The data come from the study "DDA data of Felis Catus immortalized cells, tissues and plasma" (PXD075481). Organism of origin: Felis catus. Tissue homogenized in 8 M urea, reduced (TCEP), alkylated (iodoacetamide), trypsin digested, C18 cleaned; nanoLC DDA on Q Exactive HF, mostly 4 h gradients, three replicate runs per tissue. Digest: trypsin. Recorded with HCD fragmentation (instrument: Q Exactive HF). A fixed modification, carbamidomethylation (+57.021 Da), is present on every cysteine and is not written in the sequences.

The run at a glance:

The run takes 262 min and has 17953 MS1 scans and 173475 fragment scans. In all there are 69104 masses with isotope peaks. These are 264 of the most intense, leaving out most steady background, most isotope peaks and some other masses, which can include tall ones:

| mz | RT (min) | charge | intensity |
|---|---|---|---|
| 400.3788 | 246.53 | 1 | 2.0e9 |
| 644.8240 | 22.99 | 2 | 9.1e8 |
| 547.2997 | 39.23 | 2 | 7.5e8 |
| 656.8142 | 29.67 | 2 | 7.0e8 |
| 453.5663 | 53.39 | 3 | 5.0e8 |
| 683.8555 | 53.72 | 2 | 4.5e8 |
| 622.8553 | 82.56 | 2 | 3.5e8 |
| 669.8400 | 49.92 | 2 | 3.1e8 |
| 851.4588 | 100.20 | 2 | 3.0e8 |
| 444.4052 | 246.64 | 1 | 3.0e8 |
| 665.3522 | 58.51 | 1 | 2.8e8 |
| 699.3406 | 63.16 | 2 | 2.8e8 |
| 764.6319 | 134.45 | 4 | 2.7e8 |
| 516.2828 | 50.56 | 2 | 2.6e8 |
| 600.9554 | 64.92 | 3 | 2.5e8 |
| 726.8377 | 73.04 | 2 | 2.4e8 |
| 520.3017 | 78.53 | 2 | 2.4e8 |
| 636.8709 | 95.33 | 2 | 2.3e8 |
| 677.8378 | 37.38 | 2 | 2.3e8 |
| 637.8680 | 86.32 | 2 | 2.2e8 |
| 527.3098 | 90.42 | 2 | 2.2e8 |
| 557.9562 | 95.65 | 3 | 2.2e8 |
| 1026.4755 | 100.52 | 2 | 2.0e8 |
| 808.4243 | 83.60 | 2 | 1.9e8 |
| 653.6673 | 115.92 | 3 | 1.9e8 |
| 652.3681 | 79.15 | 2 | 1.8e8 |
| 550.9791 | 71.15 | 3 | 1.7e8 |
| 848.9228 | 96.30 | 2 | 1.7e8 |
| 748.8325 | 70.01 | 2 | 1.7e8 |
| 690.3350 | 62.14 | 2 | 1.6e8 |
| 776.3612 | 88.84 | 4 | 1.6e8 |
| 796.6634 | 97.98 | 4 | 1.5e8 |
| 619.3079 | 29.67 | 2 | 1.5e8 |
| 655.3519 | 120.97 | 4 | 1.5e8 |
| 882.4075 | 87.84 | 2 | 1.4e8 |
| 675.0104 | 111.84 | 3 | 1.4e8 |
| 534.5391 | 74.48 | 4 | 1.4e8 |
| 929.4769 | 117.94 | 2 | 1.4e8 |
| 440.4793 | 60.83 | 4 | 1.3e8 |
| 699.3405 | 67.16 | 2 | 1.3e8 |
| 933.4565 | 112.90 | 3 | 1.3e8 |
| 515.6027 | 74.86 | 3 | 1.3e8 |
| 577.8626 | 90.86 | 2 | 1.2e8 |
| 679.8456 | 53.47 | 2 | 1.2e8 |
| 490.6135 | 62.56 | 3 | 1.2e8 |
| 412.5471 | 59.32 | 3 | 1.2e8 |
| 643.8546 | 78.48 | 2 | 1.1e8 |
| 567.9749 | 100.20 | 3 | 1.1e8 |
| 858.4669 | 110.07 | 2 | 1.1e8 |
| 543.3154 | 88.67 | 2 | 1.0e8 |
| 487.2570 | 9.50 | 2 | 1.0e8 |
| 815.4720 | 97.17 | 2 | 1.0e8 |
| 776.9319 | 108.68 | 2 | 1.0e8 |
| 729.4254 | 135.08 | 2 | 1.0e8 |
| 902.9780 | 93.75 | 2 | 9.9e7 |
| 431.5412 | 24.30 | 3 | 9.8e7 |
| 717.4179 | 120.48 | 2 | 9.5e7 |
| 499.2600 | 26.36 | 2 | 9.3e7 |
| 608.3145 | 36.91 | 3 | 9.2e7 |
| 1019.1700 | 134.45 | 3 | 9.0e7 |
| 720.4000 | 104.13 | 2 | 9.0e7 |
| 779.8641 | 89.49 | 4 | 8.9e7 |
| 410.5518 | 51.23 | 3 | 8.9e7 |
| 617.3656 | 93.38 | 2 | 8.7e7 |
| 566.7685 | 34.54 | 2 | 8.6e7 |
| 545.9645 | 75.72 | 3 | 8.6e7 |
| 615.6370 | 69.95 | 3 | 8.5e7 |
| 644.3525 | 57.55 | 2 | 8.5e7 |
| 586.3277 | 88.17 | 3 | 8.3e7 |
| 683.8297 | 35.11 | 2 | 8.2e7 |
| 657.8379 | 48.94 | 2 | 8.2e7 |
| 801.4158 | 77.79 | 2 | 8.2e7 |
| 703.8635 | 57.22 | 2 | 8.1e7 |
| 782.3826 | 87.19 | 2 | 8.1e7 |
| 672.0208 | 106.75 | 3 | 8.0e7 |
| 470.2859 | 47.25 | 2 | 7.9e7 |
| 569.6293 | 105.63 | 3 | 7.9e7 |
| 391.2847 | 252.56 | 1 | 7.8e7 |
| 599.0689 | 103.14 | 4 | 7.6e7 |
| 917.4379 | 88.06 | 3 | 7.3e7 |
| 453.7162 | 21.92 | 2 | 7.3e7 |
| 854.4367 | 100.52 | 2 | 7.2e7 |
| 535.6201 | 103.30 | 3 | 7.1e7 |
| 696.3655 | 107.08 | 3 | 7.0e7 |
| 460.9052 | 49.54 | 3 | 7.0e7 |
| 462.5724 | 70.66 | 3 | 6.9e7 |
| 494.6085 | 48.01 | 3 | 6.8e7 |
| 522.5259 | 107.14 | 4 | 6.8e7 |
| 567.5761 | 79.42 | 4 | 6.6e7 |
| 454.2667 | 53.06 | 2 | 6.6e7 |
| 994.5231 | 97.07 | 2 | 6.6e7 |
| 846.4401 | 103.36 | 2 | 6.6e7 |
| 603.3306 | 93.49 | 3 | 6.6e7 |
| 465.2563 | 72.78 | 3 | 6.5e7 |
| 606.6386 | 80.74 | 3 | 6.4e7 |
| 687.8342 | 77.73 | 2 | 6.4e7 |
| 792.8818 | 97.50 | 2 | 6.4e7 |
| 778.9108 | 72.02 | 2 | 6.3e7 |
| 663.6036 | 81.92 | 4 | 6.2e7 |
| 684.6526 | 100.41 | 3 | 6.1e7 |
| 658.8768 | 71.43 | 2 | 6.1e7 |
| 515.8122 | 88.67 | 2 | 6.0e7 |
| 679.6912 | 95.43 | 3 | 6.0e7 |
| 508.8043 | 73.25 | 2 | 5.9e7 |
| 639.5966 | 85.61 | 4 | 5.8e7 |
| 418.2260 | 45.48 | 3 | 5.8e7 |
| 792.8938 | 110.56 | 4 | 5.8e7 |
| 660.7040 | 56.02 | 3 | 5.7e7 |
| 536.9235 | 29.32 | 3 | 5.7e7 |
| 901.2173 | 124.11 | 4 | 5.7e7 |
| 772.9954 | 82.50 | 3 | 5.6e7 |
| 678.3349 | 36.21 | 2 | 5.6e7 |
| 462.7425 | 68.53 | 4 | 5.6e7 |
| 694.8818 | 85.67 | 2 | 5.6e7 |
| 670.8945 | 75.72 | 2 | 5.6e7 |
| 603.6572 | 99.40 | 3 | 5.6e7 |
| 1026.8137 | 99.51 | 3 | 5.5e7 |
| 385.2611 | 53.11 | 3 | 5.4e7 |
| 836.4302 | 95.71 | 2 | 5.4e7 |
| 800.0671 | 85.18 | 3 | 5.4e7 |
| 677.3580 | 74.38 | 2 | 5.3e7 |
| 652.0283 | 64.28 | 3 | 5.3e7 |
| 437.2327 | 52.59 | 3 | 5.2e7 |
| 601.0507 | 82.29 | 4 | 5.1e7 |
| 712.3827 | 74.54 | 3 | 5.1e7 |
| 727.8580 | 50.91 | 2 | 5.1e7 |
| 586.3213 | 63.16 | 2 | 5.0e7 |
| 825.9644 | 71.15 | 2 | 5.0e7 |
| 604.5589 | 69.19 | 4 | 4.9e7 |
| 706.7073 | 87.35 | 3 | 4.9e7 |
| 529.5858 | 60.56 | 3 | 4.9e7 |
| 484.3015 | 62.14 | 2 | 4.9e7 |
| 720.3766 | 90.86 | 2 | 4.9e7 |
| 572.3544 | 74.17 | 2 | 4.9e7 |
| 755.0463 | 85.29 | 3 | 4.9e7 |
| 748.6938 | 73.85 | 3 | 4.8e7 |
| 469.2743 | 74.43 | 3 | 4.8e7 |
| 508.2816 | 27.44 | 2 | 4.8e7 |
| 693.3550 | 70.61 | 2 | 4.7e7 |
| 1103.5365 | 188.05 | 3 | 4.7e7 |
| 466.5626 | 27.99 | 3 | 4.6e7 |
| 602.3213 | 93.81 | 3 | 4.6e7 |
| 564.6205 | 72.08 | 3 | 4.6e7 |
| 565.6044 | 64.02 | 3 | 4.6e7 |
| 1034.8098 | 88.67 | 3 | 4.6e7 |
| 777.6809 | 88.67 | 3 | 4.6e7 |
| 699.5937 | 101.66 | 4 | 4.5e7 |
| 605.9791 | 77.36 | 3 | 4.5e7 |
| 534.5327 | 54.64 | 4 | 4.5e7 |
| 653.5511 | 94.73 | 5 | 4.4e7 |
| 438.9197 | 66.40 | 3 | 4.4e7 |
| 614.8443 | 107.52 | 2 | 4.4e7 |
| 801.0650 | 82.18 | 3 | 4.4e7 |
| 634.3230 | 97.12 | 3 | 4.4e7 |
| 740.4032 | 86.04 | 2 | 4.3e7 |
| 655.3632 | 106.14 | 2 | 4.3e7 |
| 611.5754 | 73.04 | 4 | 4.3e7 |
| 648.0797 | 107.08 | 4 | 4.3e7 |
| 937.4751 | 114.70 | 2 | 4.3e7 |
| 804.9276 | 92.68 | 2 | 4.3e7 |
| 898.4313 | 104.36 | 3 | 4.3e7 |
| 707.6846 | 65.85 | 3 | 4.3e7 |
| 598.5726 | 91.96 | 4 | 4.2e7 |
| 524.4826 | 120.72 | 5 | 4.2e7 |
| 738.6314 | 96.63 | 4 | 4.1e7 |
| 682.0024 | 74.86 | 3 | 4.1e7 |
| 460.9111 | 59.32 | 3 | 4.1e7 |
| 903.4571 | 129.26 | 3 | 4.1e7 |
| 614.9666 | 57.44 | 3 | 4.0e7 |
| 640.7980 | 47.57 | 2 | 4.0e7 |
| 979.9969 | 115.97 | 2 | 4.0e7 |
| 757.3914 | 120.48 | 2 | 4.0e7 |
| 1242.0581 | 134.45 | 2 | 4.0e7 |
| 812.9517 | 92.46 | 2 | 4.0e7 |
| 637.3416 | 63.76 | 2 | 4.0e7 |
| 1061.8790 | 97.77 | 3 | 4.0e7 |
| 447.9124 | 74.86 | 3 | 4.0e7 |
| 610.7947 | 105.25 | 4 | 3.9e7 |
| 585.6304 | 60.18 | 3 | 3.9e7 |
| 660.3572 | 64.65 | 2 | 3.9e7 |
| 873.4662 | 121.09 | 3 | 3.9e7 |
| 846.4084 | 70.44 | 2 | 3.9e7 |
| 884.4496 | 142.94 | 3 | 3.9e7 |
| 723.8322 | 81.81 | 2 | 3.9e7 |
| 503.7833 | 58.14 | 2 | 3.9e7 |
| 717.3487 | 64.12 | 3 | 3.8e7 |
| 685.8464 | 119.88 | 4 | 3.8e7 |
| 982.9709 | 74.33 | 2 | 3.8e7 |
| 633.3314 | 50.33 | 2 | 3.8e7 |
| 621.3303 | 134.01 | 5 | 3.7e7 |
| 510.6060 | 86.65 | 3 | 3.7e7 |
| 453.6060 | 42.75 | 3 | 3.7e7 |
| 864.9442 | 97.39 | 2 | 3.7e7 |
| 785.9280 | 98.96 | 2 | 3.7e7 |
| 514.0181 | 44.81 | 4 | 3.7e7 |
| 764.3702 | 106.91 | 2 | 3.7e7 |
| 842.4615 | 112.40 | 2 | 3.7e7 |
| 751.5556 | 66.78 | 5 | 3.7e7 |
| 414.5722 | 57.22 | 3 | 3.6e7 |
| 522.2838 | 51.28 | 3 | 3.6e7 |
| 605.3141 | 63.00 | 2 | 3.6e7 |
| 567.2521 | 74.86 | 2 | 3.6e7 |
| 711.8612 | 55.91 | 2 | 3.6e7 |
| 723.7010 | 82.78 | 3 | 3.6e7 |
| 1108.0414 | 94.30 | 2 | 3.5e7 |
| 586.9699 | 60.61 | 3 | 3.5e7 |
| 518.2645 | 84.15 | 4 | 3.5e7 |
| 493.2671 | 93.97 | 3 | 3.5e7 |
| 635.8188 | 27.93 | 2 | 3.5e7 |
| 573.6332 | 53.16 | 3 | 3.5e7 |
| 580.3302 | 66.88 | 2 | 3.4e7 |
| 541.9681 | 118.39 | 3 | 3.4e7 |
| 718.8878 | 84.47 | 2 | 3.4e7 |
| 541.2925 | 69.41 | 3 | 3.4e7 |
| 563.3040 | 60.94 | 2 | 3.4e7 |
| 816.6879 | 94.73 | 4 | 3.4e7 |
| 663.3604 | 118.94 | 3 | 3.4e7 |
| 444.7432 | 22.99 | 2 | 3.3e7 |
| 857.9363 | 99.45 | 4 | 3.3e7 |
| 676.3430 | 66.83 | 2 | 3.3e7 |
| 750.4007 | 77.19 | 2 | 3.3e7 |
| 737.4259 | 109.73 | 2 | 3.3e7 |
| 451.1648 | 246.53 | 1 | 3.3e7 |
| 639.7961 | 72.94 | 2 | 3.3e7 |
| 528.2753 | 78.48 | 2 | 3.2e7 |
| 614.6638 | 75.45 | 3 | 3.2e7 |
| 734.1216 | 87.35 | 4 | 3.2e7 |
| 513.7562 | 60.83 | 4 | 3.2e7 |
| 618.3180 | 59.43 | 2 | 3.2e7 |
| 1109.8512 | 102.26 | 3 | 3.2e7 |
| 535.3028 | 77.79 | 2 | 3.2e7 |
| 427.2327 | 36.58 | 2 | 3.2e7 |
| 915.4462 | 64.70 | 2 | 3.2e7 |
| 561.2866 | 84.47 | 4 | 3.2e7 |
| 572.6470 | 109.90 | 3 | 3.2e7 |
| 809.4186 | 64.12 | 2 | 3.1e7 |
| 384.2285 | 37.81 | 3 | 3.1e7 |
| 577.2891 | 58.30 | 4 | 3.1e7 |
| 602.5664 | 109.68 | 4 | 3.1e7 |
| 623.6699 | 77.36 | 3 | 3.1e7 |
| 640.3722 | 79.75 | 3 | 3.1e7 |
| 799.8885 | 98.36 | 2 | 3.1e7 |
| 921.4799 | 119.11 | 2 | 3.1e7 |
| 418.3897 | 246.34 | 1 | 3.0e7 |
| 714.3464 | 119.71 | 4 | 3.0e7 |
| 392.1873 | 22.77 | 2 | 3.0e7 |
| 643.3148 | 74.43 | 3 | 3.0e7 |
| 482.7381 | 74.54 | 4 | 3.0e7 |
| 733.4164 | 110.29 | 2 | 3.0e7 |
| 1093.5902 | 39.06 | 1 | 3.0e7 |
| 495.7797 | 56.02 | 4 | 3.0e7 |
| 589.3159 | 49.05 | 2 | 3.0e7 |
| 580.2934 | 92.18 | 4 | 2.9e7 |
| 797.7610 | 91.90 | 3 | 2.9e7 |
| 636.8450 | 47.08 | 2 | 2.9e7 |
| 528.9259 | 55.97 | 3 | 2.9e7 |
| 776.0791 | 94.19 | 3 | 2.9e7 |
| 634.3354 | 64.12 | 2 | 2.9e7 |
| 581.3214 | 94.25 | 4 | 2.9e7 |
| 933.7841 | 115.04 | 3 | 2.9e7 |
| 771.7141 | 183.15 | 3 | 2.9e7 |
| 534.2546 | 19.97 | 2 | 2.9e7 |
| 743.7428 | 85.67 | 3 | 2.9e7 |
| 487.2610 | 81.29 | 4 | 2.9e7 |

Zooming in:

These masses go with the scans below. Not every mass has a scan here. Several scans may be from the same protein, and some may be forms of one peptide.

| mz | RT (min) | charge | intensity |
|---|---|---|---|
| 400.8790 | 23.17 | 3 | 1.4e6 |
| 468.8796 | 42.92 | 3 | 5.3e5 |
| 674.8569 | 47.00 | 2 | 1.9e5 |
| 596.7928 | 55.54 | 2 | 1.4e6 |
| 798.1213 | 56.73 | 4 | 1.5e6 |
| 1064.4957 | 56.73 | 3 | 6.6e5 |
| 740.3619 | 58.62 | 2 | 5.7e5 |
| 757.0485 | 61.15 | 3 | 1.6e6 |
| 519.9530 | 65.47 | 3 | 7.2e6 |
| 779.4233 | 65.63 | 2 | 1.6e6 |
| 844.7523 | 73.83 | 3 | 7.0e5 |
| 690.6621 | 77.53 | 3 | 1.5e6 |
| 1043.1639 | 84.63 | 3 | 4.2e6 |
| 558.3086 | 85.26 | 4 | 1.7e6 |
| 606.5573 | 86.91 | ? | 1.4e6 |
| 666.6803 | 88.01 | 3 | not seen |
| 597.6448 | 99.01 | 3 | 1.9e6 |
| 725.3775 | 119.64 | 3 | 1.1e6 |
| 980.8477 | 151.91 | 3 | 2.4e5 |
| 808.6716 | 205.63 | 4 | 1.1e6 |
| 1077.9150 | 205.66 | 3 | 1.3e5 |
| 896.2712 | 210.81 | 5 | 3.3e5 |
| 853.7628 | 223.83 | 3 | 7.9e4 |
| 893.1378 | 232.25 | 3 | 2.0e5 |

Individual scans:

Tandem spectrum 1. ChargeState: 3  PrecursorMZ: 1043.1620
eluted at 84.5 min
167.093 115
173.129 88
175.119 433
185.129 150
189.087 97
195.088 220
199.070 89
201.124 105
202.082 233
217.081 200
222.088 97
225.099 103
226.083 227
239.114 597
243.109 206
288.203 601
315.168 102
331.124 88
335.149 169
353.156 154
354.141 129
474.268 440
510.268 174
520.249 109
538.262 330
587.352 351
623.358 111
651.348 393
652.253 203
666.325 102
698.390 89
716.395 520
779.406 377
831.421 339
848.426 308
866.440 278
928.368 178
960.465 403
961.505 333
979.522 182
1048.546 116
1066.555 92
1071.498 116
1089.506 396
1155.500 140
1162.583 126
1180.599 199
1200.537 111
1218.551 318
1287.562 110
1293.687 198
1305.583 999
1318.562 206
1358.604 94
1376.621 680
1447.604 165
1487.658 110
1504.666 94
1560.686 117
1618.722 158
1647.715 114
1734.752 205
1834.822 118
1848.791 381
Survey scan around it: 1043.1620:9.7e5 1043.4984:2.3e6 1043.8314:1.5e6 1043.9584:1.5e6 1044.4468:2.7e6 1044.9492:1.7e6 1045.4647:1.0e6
Match: IAESHLQSISNLSENQASEEEDELGELR
Estimated confidence: secure, 99%
Source protein: Protein phosphatase 1 regulatory subunit 1B (PPP1R1B, A0ABI7ZN14)
Interpreted peaks: {"y1": 175.119, "y2": 288.203, "y4": 474.268, "y5": 587.352, "y6": 716.395, "y7": 831.421, "y8": 960.465, "y9": 1089.506, "y10": 1218.551, "y11": 1305.583, "y12": 1376.621, "y14": 1618.722, "b2": 185.129, "b5": 538.262, "b6": 651.348, "b7": 779.406, "b8": 866.440, "b9": 979.522, "b10": 1066.555, "b11": 1180.599, "b12": 1293.687, "y6-H2O": 698.390, "y9-H2O": 1071.498, "y10-H2O": 1200.537, "y11-H2O": 1287.562, "y12-H2O": 1358.604, "y13-NH3": 1487.658, "b5-H2O": 520.249, "b8-H2O": 848.426, "b9-H2O": 961.505, "b10-H2O": 1048.546, "b11-H2O": 1162.583, "a5": 510.268, "internal-SI-CO": 173.129, "internal-ES-CO": 189.087, "internal-ES-H2O": 199.070, "internal-SI": 201.124, "internal-SN": 202.082, "internal-ES": 217.081, "internal-SH": 225.099, "internal-NQ": 243.109, "internal-ISN": 315.168, "internal-SEN": 331.124, "internal-ESH": 354.141}

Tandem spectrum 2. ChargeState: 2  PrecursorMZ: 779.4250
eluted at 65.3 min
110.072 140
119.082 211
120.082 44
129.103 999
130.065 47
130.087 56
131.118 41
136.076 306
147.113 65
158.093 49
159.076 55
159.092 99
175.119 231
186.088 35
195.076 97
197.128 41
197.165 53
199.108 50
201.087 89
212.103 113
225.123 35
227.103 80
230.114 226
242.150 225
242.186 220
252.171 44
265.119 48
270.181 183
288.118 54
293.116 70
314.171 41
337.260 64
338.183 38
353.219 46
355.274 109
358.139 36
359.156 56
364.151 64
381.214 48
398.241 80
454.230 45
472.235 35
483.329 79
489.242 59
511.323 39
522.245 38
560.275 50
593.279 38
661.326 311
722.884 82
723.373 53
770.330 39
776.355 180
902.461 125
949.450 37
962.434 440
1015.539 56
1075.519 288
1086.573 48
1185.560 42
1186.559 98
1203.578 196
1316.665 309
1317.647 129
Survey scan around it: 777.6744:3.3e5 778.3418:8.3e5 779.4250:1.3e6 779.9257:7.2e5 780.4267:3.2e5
Match: IKLQIWDTAGQER
Estimated confidence: favoured, 70%
Alternatives: IKIQLWDTAGQER (outside chance, 15%); IKLQLWDTAGQER (outside chance, 15%)
I/L variants: identical fragment masses.
Source protein: Ras-related protein Rab-3 (RAB3A, A0ABI8ASV4)
Interpreted peaks, taking the likeliest candidate: {"y1": 175.119, "y4": 489.242, "y5": 560.275, "y6": 661.326, "y7": 776.355, "y8": 962.434, "y9": 1075.519, "y10": 1203.578, "y11": 1316.665, "y12++": 722.884, "b2": 242.186, "b3": 355.274, "b4": 483.329, "y1-NH3": 158.093, "y10-H2O": 1185.560, "y10-NH3": 1186.559, "b3-H2O": 337.260, "internal-TAG-H2O": 212.103, "internal-TAG": 230.114, "internal-DTA": 288.118, "imm. W": 159.092}

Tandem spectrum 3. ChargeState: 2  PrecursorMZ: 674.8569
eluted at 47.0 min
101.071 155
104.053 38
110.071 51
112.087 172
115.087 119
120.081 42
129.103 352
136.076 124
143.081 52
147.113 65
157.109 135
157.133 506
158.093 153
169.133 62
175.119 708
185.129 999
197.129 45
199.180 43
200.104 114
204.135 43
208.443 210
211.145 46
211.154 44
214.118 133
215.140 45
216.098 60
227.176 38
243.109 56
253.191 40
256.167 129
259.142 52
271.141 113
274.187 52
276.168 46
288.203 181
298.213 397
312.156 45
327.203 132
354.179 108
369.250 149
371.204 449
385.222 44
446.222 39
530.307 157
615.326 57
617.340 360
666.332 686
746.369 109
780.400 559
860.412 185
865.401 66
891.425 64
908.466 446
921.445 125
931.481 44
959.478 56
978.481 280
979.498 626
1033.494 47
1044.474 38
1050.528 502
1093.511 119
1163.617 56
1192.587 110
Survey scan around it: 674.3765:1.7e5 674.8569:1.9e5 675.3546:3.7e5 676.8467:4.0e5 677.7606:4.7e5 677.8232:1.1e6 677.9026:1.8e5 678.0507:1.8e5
Match: RVDLMMNVNTR
Estimated confidence: secure, 99%
Source protein: Hydroxysteroid dehydrogenase-like protein 2 (HSDL2, A0ABI7WWQ2)
Interpreted peaks: {"y1": 175.119, "y2": 276.168, "y7": 865.401, "y8": 978.481, "y9": 1093.511, "y10": 1192.587, "b3": 371.204, "b5": 615.326, "b6": 746.369, "b7": 860.412, "b8": 959.478, "y1-H2O": 157.109, "y1-NH3": 158.093, "y2-NH3": 259.142, "b3-NH3": 354.179, "a8": 931.481, "precursor-NH3++": 666.332, "imm. M": 104.053, "imm. R-NH3": 112.087}
Probable co-eluting peptide: ALIAAQYSGAQVR (2+), giving b2 185.129, y2 274.187, b3 298.213, b4 369.250, y5 530.307, y6 617.340, y7 780.400, y9 979.498, y10 1050.528, y11 1163.617

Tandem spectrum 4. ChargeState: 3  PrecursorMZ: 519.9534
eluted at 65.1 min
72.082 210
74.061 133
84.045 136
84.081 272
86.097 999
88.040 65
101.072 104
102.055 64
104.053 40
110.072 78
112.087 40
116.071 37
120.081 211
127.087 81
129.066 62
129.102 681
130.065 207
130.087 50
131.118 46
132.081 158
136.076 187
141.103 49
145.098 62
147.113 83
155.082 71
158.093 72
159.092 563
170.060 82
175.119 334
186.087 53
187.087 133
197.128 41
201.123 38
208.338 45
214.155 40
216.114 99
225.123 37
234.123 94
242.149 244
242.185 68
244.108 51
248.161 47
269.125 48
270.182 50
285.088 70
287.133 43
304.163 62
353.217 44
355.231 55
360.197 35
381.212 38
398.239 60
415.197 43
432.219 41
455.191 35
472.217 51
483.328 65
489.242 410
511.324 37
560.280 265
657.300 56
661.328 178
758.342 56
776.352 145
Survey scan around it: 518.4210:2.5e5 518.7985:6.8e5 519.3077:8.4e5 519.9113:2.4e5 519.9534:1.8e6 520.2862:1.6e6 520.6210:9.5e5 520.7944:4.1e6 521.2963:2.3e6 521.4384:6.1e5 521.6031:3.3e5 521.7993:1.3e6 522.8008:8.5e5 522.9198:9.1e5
Match: IKLQIWDTAGQER
Estimated confidence: favoured, 70%
Alternatives: IKIQLWDTAGQER (outside chance, 15%); IKLQLWDTAGQER (outside chance, 15%)
I/L variants: identical fragment masses.
Source protein: Ras-related protein Rab-3 (RAB3A, A0ABI8ASV4)
Interpreted peaks, taking the likeliest candidate: {"y1": 175.119, "y2": 304.163, "y3": 432.219, "y4": 489.242, "y5": 560.280, "y6": 661.328, "y7": 776.352, "b2": 242.185, "b4": 483.328, "y1-NH3": 158.093, "y2-NH3": 287.133, "y3-NH3": 415.197, "y4-NH3": 472.217, "y7-H2O": 758.342, "internal-AG": 129.066, "internal-GQ": 186.087, "internal-LQ-CO": 214.155, "internal-LQ": 242.149, "imm. T": 74.061, "imm. E-H2O": 84.045, "imm. K-NH3": 84.081, "imm. L/I": 86.097, "imm. D": 88.040, "imm. Q": 101.072, "imm. E": 102.055, "imm. R-NH3": 112.087, "imm. W": 159.092}

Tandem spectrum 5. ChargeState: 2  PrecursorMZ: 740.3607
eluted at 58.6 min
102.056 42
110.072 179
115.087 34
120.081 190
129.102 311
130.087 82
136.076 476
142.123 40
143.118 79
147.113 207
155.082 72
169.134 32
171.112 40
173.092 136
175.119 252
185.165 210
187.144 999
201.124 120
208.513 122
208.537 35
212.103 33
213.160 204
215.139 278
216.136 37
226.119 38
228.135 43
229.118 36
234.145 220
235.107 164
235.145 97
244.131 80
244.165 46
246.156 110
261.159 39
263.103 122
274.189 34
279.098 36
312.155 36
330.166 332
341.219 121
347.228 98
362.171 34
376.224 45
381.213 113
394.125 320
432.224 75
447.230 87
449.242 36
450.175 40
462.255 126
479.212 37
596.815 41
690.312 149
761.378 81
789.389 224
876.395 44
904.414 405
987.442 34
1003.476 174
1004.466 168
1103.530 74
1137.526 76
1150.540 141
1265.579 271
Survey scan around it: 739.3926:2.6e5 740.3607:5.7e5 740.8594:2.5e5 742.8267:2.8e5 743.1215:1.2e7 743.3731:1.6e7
Match: TIDFVDVNESNAR
Estimated confidence: secure, 99%
Source protein: Glutamine amidotransferase-like class 1 domain-containing protein 1 (GATD1, A0ABI7W649)
Interpreted peaks: {"y1": 175.119, "y2": 246.156, "y4": 447.230, "y6": 690.312, "y7": 789.389, "y8": 904.414, "y9": 1003.476, "y10": 1150.540, "y11": 1265.579, "b2": 215.139, "b3": 330.166, "b3-H2O": 312.155, "a2": 187.144, "internal-ID-CO": 201.124, "internal-ID": 229.118, "internal-DF-CO": 235.107, "internal-DF": 263.103, "internal-DFV": 362.171, "imm. E": 102.056, "imm. F": 120.081}
Probable co-eluting peptide: VLYVQDSLEGEAR (2+), giving b2 213.160, b3 376.224, y7 761.378, y9 1004.466, y10 1103.530

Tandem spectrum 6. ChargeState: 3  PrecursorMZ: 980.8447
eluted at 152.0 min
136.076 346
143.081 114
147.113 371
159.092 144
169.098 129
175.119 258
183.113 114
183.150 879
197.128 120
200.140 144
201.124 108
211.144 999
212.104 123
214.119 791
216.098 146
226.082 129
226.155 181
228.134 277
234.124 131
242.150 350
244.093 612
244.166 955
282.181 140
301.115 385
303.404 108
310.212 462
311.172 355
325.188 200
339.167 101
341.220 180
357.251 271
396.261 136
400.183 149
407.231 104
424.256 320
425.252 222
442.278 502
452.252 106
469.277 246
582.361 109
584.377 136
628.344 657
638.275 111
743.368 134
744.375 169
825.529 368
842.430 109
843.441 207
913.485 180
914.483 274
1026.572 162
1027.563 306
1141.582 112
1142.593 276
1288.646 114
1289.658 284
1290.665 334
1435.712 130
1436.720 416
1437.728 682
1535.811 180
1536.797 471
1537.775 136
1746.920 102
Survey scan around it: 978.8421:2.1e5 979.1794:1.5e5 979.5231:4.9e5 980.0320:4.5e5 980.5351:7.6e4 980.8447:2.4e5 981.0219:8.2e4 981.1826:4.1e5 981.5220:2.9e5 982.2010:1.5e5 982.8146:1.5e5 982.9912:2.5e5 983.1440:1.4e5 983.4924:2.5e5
Match: NEGVSSVLLGASSADQLMENIGAIQVLPK
Estimated confidence: probable, 90%
Source protein: Voltage-gated potassium channel subunit beta-1 (KCNAB2, A0ABI8AB92)
Interpreted peaks: {"y1": 147.113, "y2": 244.166, "y3": 357.251, "y5": 584.377, "y8": 825.529, "b2": 244.093, "b3": 301.115, "b4": 400.183, "y2-H2O": 226.155, "b2-H2O": 226.082, "a2": 216.098, "internal-LGA": 242.150, "internal-VLP": 310.212, "internal-IQV": 341.220}
Probable co-eluting peptide: VNPIVFFDIAVDGEPLGR (2+), giving y1 175.119, b2 214.119, b3 311.172, b4 424.256, y4 442.278, y6 628.344, y7 743.368, y11 1141.582

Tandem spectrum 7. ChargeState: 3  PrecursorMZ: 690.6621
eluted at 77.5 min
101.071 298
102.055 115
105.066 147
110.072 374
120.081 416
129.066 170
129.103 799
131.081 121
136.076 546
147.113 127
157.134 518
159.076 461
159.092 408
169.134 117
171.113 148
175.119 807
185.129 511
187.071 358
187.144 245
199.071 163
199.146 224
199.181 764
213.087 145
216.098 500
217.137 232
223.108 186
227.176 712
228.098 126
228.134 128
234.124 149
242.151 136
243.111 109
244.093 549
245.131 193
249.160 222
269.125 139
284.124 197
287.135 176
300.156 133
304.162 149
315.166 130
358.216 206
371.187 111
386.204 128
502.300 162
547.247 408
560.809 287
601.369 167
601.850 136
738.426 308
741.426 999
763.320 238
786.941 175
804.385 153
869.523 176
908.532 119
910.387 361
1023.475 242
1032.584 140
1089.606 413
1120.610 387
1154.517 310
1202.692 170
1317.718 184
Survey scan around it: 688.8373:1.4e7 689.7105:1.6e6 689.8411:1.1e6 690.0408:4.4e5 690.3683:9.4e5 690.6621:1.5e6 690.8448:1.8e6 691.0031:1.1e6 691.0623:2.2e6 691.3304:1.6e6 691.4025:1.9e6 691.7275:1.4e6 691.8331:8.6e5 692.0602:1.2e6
Match: DAGANFSASEPDAVHVVLDR
Estimated confidence: probable, 90%
Source protein: Glutamine amidotransferase-like class 1 domain-containing protein 1 (GATD1, A0ABI7W649)
Interpreted peaks: {"y1": 175.119, "y4": 502.300, "y5": 601.369, "y6": 738.426, "y8": 908.532, "y10": 1120.610, "y10++": 560.809, "b2": 187.071, "b3": 244.093, "y3-NH3": 386.204, "a2": 159.076, "a3": 216.098, "internal-GAN": 243.111, "internal-PDA": 284.124, "imm. E": 102.055, "imm. H": 110.072, "imm. F": 120.081}
Probable co-eluting peptide: IIMLFTDGGEER (2+), giving b2 227.176, y2 304.162, b3 358.216, y5 547.247, y7 763.320, y8 910.387, y9 1023.475, y10 1154.517

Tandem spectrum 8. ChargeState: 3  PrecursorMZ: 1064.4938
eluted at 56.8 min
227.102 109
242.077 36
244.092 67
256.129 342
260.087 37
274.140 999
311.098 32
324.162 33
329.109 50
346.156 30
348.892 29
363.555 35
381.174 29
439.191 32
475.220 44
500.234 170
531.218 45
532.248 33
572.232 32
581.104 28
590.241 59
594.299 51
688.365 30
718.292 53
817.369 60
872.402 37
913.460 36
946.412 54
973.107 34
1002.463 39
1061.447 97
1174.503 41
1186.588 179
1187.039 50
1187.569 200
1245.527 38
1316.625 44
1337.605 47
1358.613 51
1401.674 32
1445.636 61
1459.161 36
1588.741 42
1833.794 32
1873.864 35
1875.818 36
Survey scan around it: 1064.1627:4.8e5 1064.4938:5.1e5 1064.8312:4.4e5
Match: DGSSKDQVEDLALNESGEEPQ[+0.9840]RPAHPEPGT selected as M+1
Estimated confidence: uncertain, 50%
Alternatives: DGSSKDQVEDLALN[+0.9840]ESGEEPQRPAHPEPGT selected as M+1 (outside chance, 35%); DGSSKDQVEDLALNESGEEPQRPAHPEPGT selected as M+2 (outside chance, 10%)
Either deamidation, or the instrument picked a heavier isotope.
Source protein: Protein phosphatase 1 regulatory subunit 1B (PPP1R1B, A0ABI7ZN14)
Interpreted peaks, taking the likeliest candidate: {"y3": 274.140, "y5": 500.234, "y11": 1187.569, "y11++": 594.299, "y12": 1316.625, "y25++": 1358.613, "b3": 260.087, "b5": 475.220, "b6": 590.241, "b7": 718.292, "b8": 817.369, "b9": 946.412, "b10": 1061.447, "b10++": 531.218, "b11": 1174.503, "b27++": 1459.161, "y3-H2O": 256.129, "b3-H2O": 242.077, "b4-H2O": 329.109, "b6-H2O": 572.232, "b25-NH3++": 1337.605, "internal-EP": 227.102, "internal-DQ": 244.092, "internal-PEPG": 381.174, "internal-PAHPE": 532.248}

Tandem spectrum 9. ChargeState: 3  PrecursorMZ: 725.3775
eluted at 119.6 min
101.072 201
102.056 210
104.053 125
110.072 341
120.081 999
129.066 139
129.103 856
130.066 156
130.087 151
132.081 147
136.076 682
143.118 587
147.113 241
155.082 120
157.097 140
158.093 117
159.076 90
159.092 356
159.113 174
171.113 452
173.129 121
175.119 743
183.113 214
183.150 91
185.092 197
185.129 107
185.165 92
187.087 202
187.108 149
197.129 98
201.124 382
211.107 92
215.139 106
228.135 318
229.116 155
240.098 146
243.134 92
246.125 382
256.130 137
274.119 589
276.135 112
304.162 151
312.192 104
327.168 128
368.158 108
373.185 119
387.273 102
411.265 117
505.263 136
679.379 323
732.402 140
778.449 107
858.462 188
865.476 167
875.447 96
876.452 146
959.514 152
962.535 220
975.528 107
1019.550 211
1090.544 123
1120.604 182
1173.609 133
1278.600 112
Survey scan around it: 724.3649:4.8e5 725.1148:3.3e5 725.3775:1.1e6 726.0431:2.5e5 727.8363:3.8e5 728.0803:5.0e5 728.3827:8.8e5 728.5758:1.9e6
Match: SWVFQGYSVTGPSVYELVR
Estimated confidence: secure, 99%
Source protein: Glutamine amidotransferase-like class 1 domain-containing protein 1 (GATD1, A0ABI7W649)
Interpreted peaks: {"y1": 175.119, "y3": 387.273, "y5": 679.379, "y6": 778.449, "y7": 865.476, "y8": 962.535, "y9": 1019.550, "y10": 1120.604, "b2": 274.119, "b3": 373.185, "y1-NH3": 158.093, "a2": 246.125, "internal-TGP": 256.130, "imm. Q": 101.072, "imm. E": 102.056, "imm. F": 120.081, "imm. Y": 136.076, "imm. W": 159.092}

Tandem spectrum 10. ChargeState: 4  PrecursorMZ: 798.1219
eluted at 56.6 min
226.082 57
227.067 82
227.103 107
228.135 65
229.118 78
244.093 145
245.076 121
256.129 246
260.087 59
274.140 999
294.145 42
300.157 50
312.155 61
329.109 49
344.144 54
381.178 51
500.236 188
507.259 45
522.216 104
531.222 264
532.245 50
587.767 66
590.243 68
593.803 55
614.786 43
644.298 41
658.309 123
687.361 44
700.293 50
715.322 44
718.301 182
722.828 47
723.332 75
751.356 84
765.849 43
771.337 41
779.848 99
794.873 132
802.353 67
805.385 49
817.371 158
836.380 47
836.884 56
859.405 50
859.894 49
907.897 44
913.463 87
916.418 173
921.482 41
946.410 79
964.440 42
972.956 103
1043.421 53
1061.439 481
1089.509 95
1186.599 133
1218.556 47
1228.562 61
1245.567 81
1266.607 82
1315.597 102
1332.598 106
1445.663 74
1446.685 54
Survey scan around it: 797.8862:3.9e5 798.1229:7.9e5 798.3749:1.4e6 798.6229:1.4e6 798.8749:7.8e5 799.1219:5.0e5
Match: DGSSKDQVEDLALNESGEEPQRPAHPEPGT
Estimated confidence: secure, 99%
Source protein: Protein phosphatase 1 regulatory subunit 1B (PPP1R1B, A0ABI7ZN14)
Interpreted peaks: {"y3": 274.140, "y5": 500.236, "y8": 805.385, "y11": 1186.599, "y11++": 593.803, "y14++": 751.356, "y15++": 794.873, "y17++": 916.418, "y18++": 972.956, "b3": 260.087, "b6": 590.243, "b7": 718.301, "b8": 817.371, "b9": 946.410, "b10": 1061.439, "b10++": 531.222, "b11++": 587.767, "b12": 1245.567, "y3-H2O": 256.129, "y17-NH3++": 907.897, "y18-NH3++": 964.440, "b4-H2O": 329.109, "b7-H2O": 700.293, "b10-H2O": 1043.421, "b10-H2O++": 522.216, "b16-NH3++": 836.380, "internal-ED-H2O": 227.067, "internal-EP": 227.103, "internal-QV": 228.135, "internal-VE": 229.118, "internal-DQ": 244.093, "internal-ED": 245.076, "internal-DLA": 300.157, "internal-VED": 344.144, "internal-PEPG": 381.178, "b16-NH3++ isotope": 836.884}

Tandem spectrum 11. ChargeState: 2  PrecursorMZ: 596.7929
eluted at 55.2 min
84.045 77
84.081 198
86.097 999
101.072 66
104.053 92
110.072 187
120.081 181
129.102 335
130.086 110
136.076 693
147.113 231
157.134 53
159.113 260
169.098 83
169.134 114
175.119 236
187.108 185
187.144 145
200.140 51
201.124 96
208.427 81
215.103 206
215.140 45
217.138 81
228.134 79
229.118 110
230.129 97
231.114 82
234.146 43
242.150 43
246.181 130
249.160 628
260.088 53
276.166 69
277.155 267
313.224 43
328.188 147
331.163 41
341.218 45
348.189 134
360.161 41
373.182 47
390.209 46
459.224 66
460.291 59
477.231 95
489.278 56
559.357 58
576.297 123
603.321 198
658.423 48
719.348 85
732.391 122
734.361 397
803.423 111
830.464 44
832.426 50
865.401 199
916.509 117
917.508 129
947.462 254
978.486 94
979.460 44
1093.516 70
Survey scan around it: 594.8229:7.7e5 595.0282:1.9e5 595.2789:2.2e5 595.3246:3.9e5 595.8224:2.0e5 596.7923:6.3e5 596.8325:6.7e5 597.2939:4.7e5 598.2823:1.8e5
Against scan 3, this peptide measures about 156.13 Da lighter. Shared peaks include that scan's y1, y2, y7, y8 and y9.
Match: VDLMMNVNTR
Estimated confidence: secure, 99%
Source protein: Hydroxysteroid dehydrogenase-like protein 2 (HSDL2, A0ABI7WWQ2)
Interpreted peaks: {"y1": 175.119, "y2": 276.166, "y3": 390.209, "y4": 489.278, "y5": 603.321, "y6": 734.361, "y7": 865.401, "y8": 978.486, "y9": 1093.516, "b2": 215.103, "b3": 328.188, "b4": 459.224, "y3-NH3": 373.182, "a2": 187.108, "internal-DLM": 360.161, "imm. L/I": 86.097, "imm. M": 104.053}

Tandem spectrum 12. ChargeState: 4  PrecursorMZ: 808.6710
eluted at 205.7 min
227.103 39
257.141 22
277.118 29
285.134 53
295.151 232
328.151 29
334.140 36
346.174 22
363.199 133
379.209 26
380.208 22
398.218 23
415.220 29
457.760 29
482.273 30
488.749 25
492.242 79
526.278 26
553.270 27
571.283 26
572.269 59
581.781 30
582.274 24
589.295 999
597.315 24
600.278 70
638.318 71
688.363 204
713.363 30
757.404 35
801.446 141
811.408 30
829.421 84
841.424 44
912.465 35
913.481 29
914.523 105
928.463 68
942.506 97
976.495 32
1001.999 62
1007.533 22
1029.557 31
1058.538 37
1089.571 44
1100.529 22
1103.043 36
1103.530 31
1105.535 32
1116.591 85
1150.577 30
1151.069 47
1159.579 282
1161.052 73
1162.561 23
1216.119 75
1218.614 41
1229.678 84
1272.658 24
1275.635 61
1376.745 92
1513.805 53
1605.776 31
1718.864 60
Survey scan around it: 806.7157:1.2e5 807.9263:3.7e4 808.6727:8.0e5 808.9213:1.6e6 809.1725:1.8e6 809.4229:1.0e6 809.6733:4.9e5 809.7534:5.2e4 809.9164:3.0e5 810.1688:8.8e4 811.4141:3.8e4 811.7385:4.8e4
Match: IPDRPYSLFEGMAGAIHFLSDILVPETSR
Estimated confidence: secure, 99%
Source protein: LanC like 2 (LANCL2, A0ABI7XKE2)
Interpreted peaks: {"y3": 363.199, "y4": 492.242, "y5": 589.295, "y5++": 295.151, "y6": 688.363, "y7": 801.446, "y8": 914.523, "y9": 1029.557, "y10": 1116.591, "y11": 1229.678, "y12": 1376.745, "y13": 1513.805, "y13++": 757.404, "y19++": 1007.533, "b4": 482.273, "b7": 829.421, "b7++": 415.220, "b8": 942.506, "b9": 1089.571, "b10": 1218.614, "b11": 1275.635, "b11++": 638.318, "b15": 1605.776, "b16": 1718.864, "b17++": 928.463, "b18++": 1001.999, "b19++": 1058.538, "b21++": 1159.579, "b22++": 1216.119, "b23++": 1272.658, "y3-NH3": 346.174, "y5-H2O": 571.283, "y5-NH3": 572.269, "b7-H2O": 811.408, "b21-H2O++": 1150.577, "b21-NH3++": 1151.069, "internal-PE": 227.103, "internal-HF-CO": 257.141, "internal-FE": 277.118, "internal-HF": 285.134, "internal-PET": 328.151, "internal-FEG": 334.140, "internal-GAIH": 379.209, "internal-IHF": 398.218}

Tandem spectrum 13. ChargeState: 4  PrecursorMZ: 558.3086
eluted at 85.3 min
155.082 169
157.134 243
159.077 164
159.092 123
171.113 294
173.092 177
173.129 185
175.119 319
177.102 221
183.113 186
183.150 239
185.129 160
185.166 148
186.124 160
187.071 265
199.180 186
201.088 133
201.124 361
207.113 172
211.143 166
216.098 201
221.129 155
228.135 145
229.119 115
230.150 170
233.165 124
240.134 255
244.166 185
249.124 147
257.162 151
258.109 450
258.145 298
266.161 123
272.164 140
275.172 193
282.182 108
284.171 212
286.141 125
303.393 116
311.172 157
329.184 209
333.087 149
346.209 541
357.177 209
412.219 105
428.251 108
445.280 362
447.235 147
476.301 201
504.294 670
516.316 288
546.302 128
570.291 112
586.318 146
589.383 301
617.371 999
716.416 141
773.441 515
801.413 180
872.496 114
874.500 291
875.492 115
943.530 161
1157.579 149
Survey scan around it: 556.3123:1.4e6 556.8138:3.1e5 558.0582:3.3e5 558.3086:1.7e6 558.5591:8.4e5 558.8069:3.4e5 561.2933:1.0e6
Match: RVTFLCGDAGPLAVGAVVYHK
Estimated confidence: probable, 90%
Source protein: LanC like 2 (LANCL2, A0ABI7XKE2)
Interpreted peaks: {"y2": 284.171, "y3": 447.235, "y4": 546.302, "y6": 716.416, "y7": 773.441, "y8": 872.496, "y9": 943.530, "b4": 504.294, "b5": 617.371, "y2-H2O": 266.161, "a4": 476.301, "a5": 589.383, "internal-AVG": 228.135, "internal-PLA": 282.182, "internal-CGD": 333.087}
Probable co-eluting peptide: TKEQVTNVGEAVVTGVTAVAQK (4+), giving b2 230.150, y2 275.172, y3 346.209, y4 445.280, y5 516.316, b5 586.318, b7 801.413, y9 874.500, b11 1157.579

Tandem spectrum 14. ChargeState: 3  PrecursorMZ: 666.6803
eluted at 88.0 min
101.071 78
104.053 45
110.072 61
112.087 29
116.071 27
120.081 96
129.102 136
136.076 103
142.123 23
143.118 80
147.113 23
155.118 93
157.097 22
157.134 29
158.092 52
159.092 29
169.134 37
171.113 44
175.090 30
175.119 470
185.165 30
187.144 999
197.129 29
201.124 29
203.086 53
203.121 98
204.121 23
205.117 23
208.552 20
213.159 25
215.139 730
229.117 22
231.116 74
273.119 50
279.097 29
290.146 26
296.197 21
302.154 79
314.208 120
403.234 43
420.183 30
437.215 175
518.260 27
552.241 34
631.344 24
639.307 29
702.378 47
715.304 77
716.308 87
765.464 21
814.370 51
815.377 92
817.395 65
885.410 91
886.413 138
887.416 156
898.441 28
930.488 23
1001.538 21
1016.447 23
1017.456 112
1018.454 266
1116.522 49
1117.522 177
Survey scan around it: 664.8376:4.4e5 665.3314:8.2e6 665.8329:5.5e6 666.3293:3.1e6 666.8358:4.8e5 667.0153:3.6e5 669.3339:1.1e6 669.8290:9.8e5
Match: MKPVGGVNDVALDALDLDR
Estimated confidence: secure, 99%
Source protein: Ena/VASP-like protein (EVL, A0ABI7ZIZ3)
Interpreted peaks: {"y1": 175.119, "y2": 290.146, "y3": 403.234, "y4": 518.260, "y5": 631.344, "y6": 702.378, "y7": 817.395, "y8": 930.488, "y9": 1001.538, "b9": 898.441, "y1-NH3": 158.092, "y2-NH3": 273.119, "imm. M": 104.053, "imm. R-NH3": 112.087}
Probable co-eluting peptide: TLVMAVYDFDR (2+), giving b2 215.139, b3 314.208, y3 437.215, y4 552.241, y5 715.304, y6 814.370, y7 885.410, y8 1016.447

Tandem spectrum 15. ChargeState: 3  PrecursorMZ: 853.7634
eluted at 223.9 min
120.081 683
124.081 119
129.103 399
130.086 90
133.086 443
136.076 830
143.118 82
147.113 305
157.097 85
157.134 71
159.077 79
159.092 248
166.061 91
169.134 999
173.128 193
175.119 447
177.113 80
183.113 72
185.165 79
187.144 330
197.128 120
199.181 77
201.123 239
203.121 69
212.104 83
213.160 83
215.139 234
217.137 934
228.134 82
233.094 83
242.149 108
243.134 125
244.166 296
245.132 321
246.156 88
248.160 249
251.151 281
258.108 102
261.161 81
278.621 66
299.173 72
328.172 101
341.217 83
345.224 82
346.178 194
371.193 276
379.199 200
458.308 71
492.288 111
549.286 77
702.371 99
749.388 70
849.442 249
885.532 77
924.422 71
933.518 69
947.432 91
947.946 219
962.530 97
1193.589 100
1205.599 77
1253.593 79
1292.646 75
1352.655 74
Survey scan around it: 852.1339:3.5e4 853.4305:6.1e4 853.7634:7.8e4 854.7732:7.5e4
Match: IMTLEESVQHVVMEAIQELMTK
Estimated confidence: probable, 90%
Source protein: Calponin-homology (CH) domain-containing protein (HOOK2, A0ABI8AL75)
Interpreted peaks: {"y1": 147.113, "y2": 248.160, "y3": 379.199, "y4": 492.288, "y6": 749.388, "y8": 933.518, "y10": 1193.589, "y11": 1292.646, "b2": 245.132, "b3": 346.178, "y1-H2O": 129.103, "y1-NH3": 130.086, "b3-H2O": 328.172, "a2": 217.137, "internal-IQE": 371.193}

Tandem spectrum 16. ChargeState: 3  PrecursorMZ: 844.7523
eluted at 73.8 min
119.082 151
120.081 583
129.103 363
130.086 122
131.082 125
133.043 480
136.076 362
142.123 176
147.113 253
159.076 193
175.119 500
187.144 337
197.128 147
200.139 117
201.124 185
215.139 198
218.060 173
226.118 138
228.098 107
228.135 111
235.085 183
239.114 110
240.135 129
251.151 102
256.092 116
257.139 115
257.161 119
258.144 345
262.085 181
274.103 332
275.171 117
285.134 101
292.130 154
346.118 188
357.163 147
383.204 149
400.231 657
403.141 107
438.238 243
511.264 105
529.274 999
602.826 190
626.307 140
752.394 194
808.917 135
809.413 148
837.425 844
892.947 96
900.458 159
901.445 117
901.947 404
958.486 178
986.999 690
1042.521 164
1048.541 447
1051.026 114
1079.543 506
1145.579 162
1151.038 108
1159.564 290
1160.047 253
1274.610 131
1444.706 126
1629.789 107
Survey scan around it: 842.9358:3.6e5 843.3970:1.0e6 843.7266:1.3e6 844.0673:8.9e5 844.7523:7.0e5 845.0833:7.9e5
Match: ITCGQGLEGPWERPPPLDEPQR
Estimated confidence: secure, 99%
Source protein: Protein phosphatase 1 regulatory subunit 1B (PPP1R1B, A0ABI7ZN14)
Interpreted peaks: {"y1": 175.119, "y3": 400.231, "y4": 529.274, "y9": 1048.541, "y10++": 602.826, "y13++": 808.917, "y14++": 837.425, "y15++": 901.947, "y16++": 958.486, "y17++": 986.999, "y18++": 1051.026, "y19++": 1079.543, "y20++": 1159.564, "b2": 215.139, "y3-NH3": 383.204, "y4-H2O": 511.264, "y15-H2O++": 892.947, "y18-NH3++": 1042.521, "y20-NH3++": 1151.038, "b2-H2O": 197.128, "b3-H2O": 357.163, "a2": 187.144, "internal-CG": 218.060, "internal-PQ": 226.118, "internal-TC": 262.085, "internal-CGQ": 346.118, "internal-CGQG": 403.141, "imm. C(cam)": 133.043, "y13++ isotope": 809.413}

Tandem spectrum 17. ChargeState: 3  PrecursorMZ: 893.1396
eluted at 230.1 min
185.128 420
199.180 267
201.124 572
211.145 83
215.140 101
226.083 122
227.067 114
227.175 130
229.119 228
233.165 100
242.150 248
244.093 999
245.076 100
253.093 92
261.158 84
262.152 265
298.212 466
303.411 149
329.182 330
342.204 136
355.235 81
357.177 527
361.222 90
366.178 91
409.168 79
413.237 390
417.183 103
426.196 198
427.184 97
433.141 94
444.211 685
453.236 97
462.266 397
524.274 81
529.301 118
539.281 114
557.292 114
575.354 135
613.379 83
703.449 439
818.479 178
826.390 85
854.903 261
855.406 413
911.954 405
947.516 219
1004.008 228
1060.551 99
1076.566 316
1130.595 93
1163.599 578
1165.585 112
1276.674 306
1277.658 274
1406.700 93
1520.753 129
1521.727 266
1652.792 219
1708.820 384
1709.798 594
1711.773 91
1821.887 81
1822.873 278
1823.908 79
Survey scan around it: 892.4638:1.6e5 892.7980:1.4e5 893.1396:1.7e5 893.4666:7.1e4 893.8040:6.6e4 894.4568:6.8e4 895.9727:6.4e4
Match: not identified
Some peaks fit a peptide that may have been co-isolated: SLQDIIAILGMDELSEEDKLTVSR (3+), giving b2 201.124, y2 262.152, b3 329.182, y3 361.222, b4 444.211, y4 462.266, b5 557.292, y5 575.354, y6 703.449, y8 947.516, y11 1276.674, y13 1520.753, y16 1821.887

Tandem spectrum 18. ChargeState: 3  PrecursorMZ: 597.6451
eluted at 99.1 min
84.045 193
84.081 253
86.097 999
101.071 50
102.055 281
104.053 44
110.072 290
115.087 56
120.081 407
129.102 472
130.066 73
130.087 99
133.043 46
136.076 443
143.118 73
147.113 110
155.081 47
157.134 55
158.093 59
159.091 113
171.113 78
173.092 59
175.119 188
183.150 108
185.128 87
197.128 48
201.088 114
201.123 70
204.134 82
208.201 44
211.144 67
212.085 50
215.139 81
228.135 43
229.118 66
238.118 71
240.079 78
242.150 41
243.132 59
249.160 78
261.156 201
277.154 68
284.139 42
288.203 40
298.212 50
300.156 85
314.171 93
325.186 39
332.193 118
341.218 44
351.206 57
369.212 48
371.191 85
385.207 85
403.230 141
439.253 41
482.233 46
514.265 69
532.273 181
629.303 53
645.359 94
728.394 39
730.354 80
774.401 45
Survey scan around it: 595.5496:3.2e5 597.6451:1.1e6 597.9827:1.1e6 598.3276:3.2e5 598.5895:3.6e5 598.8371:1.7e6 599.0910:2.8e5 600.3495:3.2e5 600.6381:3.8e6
Match: LPGTIYTAAEEIEAAGGK
Estimated confidence: secure, 99%
Source protein: Hydroxysteroid dehydrogenase-like protein 2 (HSDL2, A0ABI7WWQ2)
Interpreted peaks: {"y1": 147.113, "y2": 204.134, "y3": 261.156, "y4": 332.193, "y5": 403.230, "y6": 532.273, "y8": 774.401, "b2": 211.144, "b4": 369.212, "b6": 645.359, "y1-H2O": 129.102, "y1-NH3": 130.087, "y6-H2O": 514.265, "b4-H2O": 351.206, "b7-H2O": 728.394, "a2": 183.150, "a4": 341.218, "internal-IEA": 314.171, "internal-IEAA": 385.207, "imm. E-H2O": 84.045, "imm. K-NH3": 84.081, "imm. L/I": 86.097, "imm. E": 102.055, "imm. Y": 136.076}

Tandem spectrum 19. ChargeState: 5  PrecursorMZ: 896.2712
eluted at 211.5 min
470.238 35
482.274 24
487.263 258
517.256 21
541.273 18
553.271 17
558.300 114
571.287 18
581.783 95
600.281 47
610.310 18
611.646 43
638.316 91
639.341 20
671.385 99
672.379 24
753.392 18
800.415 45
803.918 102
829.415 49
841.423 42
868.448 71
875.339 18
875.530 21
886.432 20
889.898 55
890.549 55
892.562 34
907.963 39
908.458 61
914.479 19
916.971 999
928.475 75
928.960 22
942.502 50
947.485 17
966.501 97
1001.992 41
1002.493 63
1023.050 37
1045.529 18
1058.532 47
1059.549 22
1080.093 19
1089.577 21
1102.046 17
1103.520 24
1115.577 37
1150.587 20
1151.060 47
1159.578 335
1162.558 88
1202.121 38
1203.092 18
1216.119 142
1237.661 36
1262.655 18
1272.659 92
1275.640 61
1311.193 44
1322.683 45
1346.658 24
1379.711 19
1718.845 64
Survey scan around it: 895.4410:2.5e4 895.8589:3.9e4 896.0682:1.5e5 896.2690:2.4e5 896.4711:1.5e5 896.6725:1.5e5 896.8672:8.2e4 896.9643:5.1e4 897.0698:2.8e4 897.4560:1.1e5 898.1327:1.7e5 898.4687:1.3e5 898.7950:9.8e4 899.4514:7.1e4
Match: IPDRPYSLFEGMAGAIHFLSDILVPETSRFPAFELAPSQR selected as M+2
Estimated confidence: secure, 99%
Source protein: LanC like 2 (LANCL2, A0ABI7XKE2)
Interpreted peaks: {"y4": 487.263, "y5": 558.300, "y6": 671.385, "y7": 800.415, "y8": 947.485, "y10": 1115.577, "y11": 1262.655, "y13++": 753.392, "y14++": 803.918, "y15++": 868.448, "y16++": 916.971, "y16+++": 611.646, "y17++": 966.501, "y18++": 1023.050, "b4": 482.274, "b7": 829.415, "b8": 942.502, "b9": 1089.577, "b11": 1275.640, "b11++": 638.316, "b16": 1718.845, "b17++": 928.475, "b18++": 1001.992, "b19++": 1058.532, "b20++": 1102.046, "b21++": 1159.578, "b22++": 1216.119, "b23++": 1272.659, "y4-NH3": 470.238, "y5-NH3": 541.273, "y16-H2O++": 907.963, "y16-NH3++": 908.458, "b21-NH3++": 1151.060, "internal-PETSR": 571.287, "b18++ isotope": 1002.493}

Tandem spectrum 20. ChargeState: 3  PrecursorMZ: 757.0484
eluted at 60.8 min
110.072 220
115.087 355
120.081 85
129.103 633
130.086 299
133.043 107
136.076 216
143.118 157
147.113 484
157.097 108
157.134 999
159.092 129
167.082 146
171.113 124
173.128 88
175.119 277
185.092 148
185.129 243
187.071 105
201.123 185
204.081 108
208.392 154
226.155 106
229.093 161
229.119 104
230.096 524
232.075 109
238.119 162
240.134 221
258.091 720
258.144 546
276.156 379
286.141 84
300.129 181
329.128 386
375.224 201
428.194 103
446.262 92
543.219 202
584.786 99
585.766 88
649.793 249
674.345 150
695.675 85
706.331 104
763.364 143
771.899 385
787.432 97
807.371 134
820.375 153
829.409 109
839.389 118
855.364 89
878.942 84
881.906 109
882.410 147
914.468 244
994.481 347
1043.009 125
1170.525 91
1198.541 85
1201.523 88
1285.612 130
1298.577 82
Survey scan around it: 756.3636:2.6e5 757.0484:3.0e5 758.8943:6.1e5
Match: ALPCAVDVRDEQQINNAVEK
Estimated confidence: secure, 99%
Source protein: Hydroxysteroid dehydrogenase-like protein 2 (HSDL2, A0ABI7WWQ2)
Interpreted peaks: {"y1": 147.113, "y2": 276.156, "y3": 375.224, "y4": 446.262, "y6": 674.345, "y7": 787.432, "y13++": 771.899, "y14++": 829.409, "y15++": 878.942, "y16++": 914.468, "y17++": 994.481, "y18++": 1043.009, "y18+++": 695.675, "b2": 185.129, "y1-H2O": 129.103, "y1-NH3": 130.086, "y2-H2O": 258.144, "a2": 157.134, "internal-AVD": 286.141, "internal-NNA": 300.129, "internal-PCA": 329.128, "internal-PCAV": 428.194, "imm. C(cam)": 133.043}

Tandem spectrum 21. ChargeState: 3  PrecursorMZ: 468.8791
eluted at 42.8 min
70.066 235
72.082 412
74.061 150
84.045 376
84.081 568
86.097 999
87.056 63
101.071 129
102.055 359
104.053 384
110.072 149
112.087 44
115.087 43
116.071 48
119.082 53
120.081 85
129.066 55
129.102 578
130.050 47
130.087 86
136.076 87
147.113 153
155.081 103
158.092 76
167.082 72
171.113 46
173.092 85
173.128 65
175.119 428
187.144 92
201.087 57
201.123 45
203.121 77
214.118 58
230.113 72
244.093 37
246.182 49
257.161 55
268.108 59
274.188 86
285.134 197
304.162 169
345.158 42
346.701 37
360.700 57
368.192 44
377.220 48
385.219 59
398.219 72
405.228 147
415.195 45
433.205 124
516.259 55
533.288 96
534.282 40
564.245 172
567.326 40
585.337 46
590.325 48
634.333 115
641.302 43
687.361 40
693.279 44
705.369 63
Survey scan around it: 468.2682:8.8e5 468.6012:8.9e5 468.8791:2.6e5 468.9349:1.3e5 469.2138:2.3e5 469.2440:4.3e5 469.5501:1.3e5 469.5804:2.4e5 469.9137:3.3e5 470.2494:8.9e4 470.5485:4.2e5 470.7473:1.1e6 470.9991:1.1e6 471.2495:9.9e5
Match: FHLGGEAEMEER
Estimated confidence: secure, 99%
Source protein: LanC like 2 (LANCL2, A0ABI7XKE2)
Interpreted peaks: {"y1": 175.119, "y2": 304.162, "y3": 433.205, "y4": 564.245, "b2": 285.134, "b3": 398.219, "b6": 641.302, "y1-NH3": 158.092, "y3-H2O": 415.195, "internal-GGE": 244.093, "imm. E-H2O": 84.045, "imm. L/I": 86.097, "imm. E": 102.055, "imm. M": 104.053, "imm. H": 110.072, "imm. R-NH3": 112.087, "imm. F": 120.081}
Probable co-eluting peptide: KQQISLATQMVR (3+), giving b2 257.161, y2 274.188, b3 385.219, y3 405.228, y4 533.288, b5 585.337, y5 634.333, y6 705.369

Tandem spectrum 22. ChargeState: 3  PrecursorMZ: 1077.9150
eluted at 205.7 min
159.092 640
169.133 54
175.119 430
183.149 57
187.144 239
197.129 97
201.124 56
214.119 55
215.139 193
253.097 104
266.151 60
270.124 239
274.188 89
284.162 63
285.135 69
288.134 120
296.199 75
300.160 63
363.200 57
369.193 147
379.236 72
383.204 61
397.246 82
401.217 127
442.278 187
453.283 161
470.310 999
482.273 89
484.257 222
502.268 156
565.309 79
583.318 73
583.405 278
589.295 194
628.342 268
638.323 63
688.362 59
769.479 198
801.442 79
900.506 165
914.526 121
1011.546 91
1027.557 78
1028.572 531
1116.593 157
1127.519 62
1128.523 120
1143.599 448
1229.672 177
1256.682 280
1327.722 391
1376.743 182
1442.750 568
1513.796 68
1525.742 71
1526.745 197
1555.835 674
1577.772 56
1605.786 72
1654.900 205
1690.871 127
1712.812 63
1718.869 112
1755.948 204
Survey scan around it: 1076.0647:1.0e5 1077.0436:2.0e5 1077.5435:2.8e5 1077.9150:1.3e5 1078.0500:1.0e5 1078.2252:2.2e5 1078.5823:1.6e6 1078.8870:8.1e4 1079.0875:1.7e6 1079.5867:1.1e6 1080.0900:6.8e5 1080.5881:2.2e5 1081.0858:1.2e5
The same neutral mass as scan 12, in a different charge state and at about the same time. The peaks in common include that scan's y5, y6, y7, y8, y10, y11, y12 and y13.
Match: IPDRPYSLFEGMAGAIHFLSDILVPETSR
Estimated confidence: probable, 90%
Source protein: LanC like 2 (LANCL2, A0ABI7XKE2)
Interpreted peaks: {"y1": 175.119, "y3": 363.200, "y5": 589.295, "y6": 688.362, "y7": 801.442, "y8": 914.526, "y10": 1116.593, "y11": 1229.672, "y12": 1376.743, "y13": 1513.796, "b4": 482.273, "b11++": 638.323, "b15": 1605.786, "b16": 1718.869, "y9-H2O": 1011.546, "a2": 183.149, "a15": 1577.772, "a16": 1690.871}

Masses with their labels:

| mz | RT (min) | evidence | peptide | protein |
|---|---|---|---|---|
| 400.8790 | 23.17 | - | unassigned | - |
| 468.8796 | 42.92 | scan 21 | FHLGGEAEMEER | LANCL2 |
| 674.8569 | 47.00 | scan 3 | RVDLMMNVNTR | HSDL2 |
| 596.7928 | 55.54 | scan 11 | VDLMMNVNTR | HSDL2 |
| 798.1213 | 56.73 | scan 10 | DGSSKDQVEDLALNESGEEPQRPAHPEPGT | PPP1R1B |
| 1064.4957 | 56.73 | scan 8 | DGSSKDQVEDLALNESGEEPQ[+0.9840]RPAHPEPGT selected as M+1 (uncertain) | PPP1R1B |
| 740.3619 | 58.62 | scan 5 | TIDFVDVNESNAR | GATD1 |
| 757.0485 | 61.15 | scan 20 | ALPCAVDVRDEQQINNAVEK | HSDL2 |
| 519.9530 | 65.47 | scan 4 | IKLQIWDTAGQER (I or L uncertain) | RAB3A |
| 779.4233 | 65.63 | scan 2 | IKLQIWDTAGQER (I or L uncertain) | RAB3A |
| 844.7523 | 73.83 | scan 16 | ITCGQGLEGPWERPPPLDEPQR | PPP1R1B |
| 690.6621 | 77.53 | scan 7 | DAGANFSASEPDAVHVVLDR | GATD1 |
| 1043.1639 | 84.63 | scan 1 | IAESHLQSISNLSENQASEEEDELGELR | PPP1R1B |
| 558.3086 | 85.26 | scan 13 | RVTFLCGDAGPLAVGAVVYHK | LANCL2 |
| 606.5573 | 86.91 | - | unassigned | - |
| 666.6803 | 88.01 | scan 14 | MKPVGGVNDVALDALDLDR | EVL |
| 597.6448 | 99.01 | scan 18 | LPGTIYTAAEEIEAAGGK | HSDL2 |
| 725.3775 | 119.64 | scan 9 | SWVFQGYSVTGPSVYELVR | GATD1 |
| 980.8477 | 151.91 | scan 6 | NEGVSSVLLGASSADQLMENIGAIQVLPK | KCNAB2 |
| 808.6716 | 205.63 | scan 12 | IPDRPYSLFEGMAGAIHFLSDILVPETSR | LANCL2 |
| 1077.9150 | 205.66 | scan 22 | IPDRPYSLFEGMAGAIHFLSDILVPETSR | LANCL2 |
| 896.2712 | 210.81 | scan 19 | IPDRPYSLFEGMAGAIHFLSDILVPETSRFPAFELAPSQR selected as M+2 | LANCL2 |
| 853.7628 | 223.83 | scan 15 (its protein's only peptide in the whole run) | IMTLEESVQHVVMEAIQELMTK | HOOK2 (rests on one peptide) |
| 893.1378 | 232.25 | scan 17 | unassigned | - |

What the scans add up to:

- Scans 1, 8, 10 and 16: 3 peptides of Protein phosphatase 1 regulatory subunit 1B (PPP1R1B, A0ABI7ZN14). These scans cover residues 85-112 and 153-204 of its 204 residues.
- Scans 3, 11, 18 and 20: 4 peptides of Hydroxysteroid dehydrogenase-like protein 2 (HSDL2, A0ABI7WWQ2). These scans cover residues 52-89 and 119-129 of its 420 residues.
- Scans 5, 7 and 9: 3 peptides of Glutamine amidotransferase-like class 1 domain-containing protein 1 (GATD1, A0ABI7W649). These scans cover residues 50-62, 140-158 and 175-194 of its 224 residues.
- Scans 12, 13, 19, 21 and 22: 4 peptides of LanC like 2 (LANCL2, A0ABI7XKE2). These scans cover residues 11-22, 144-164 and 410-449 of its 454 residues.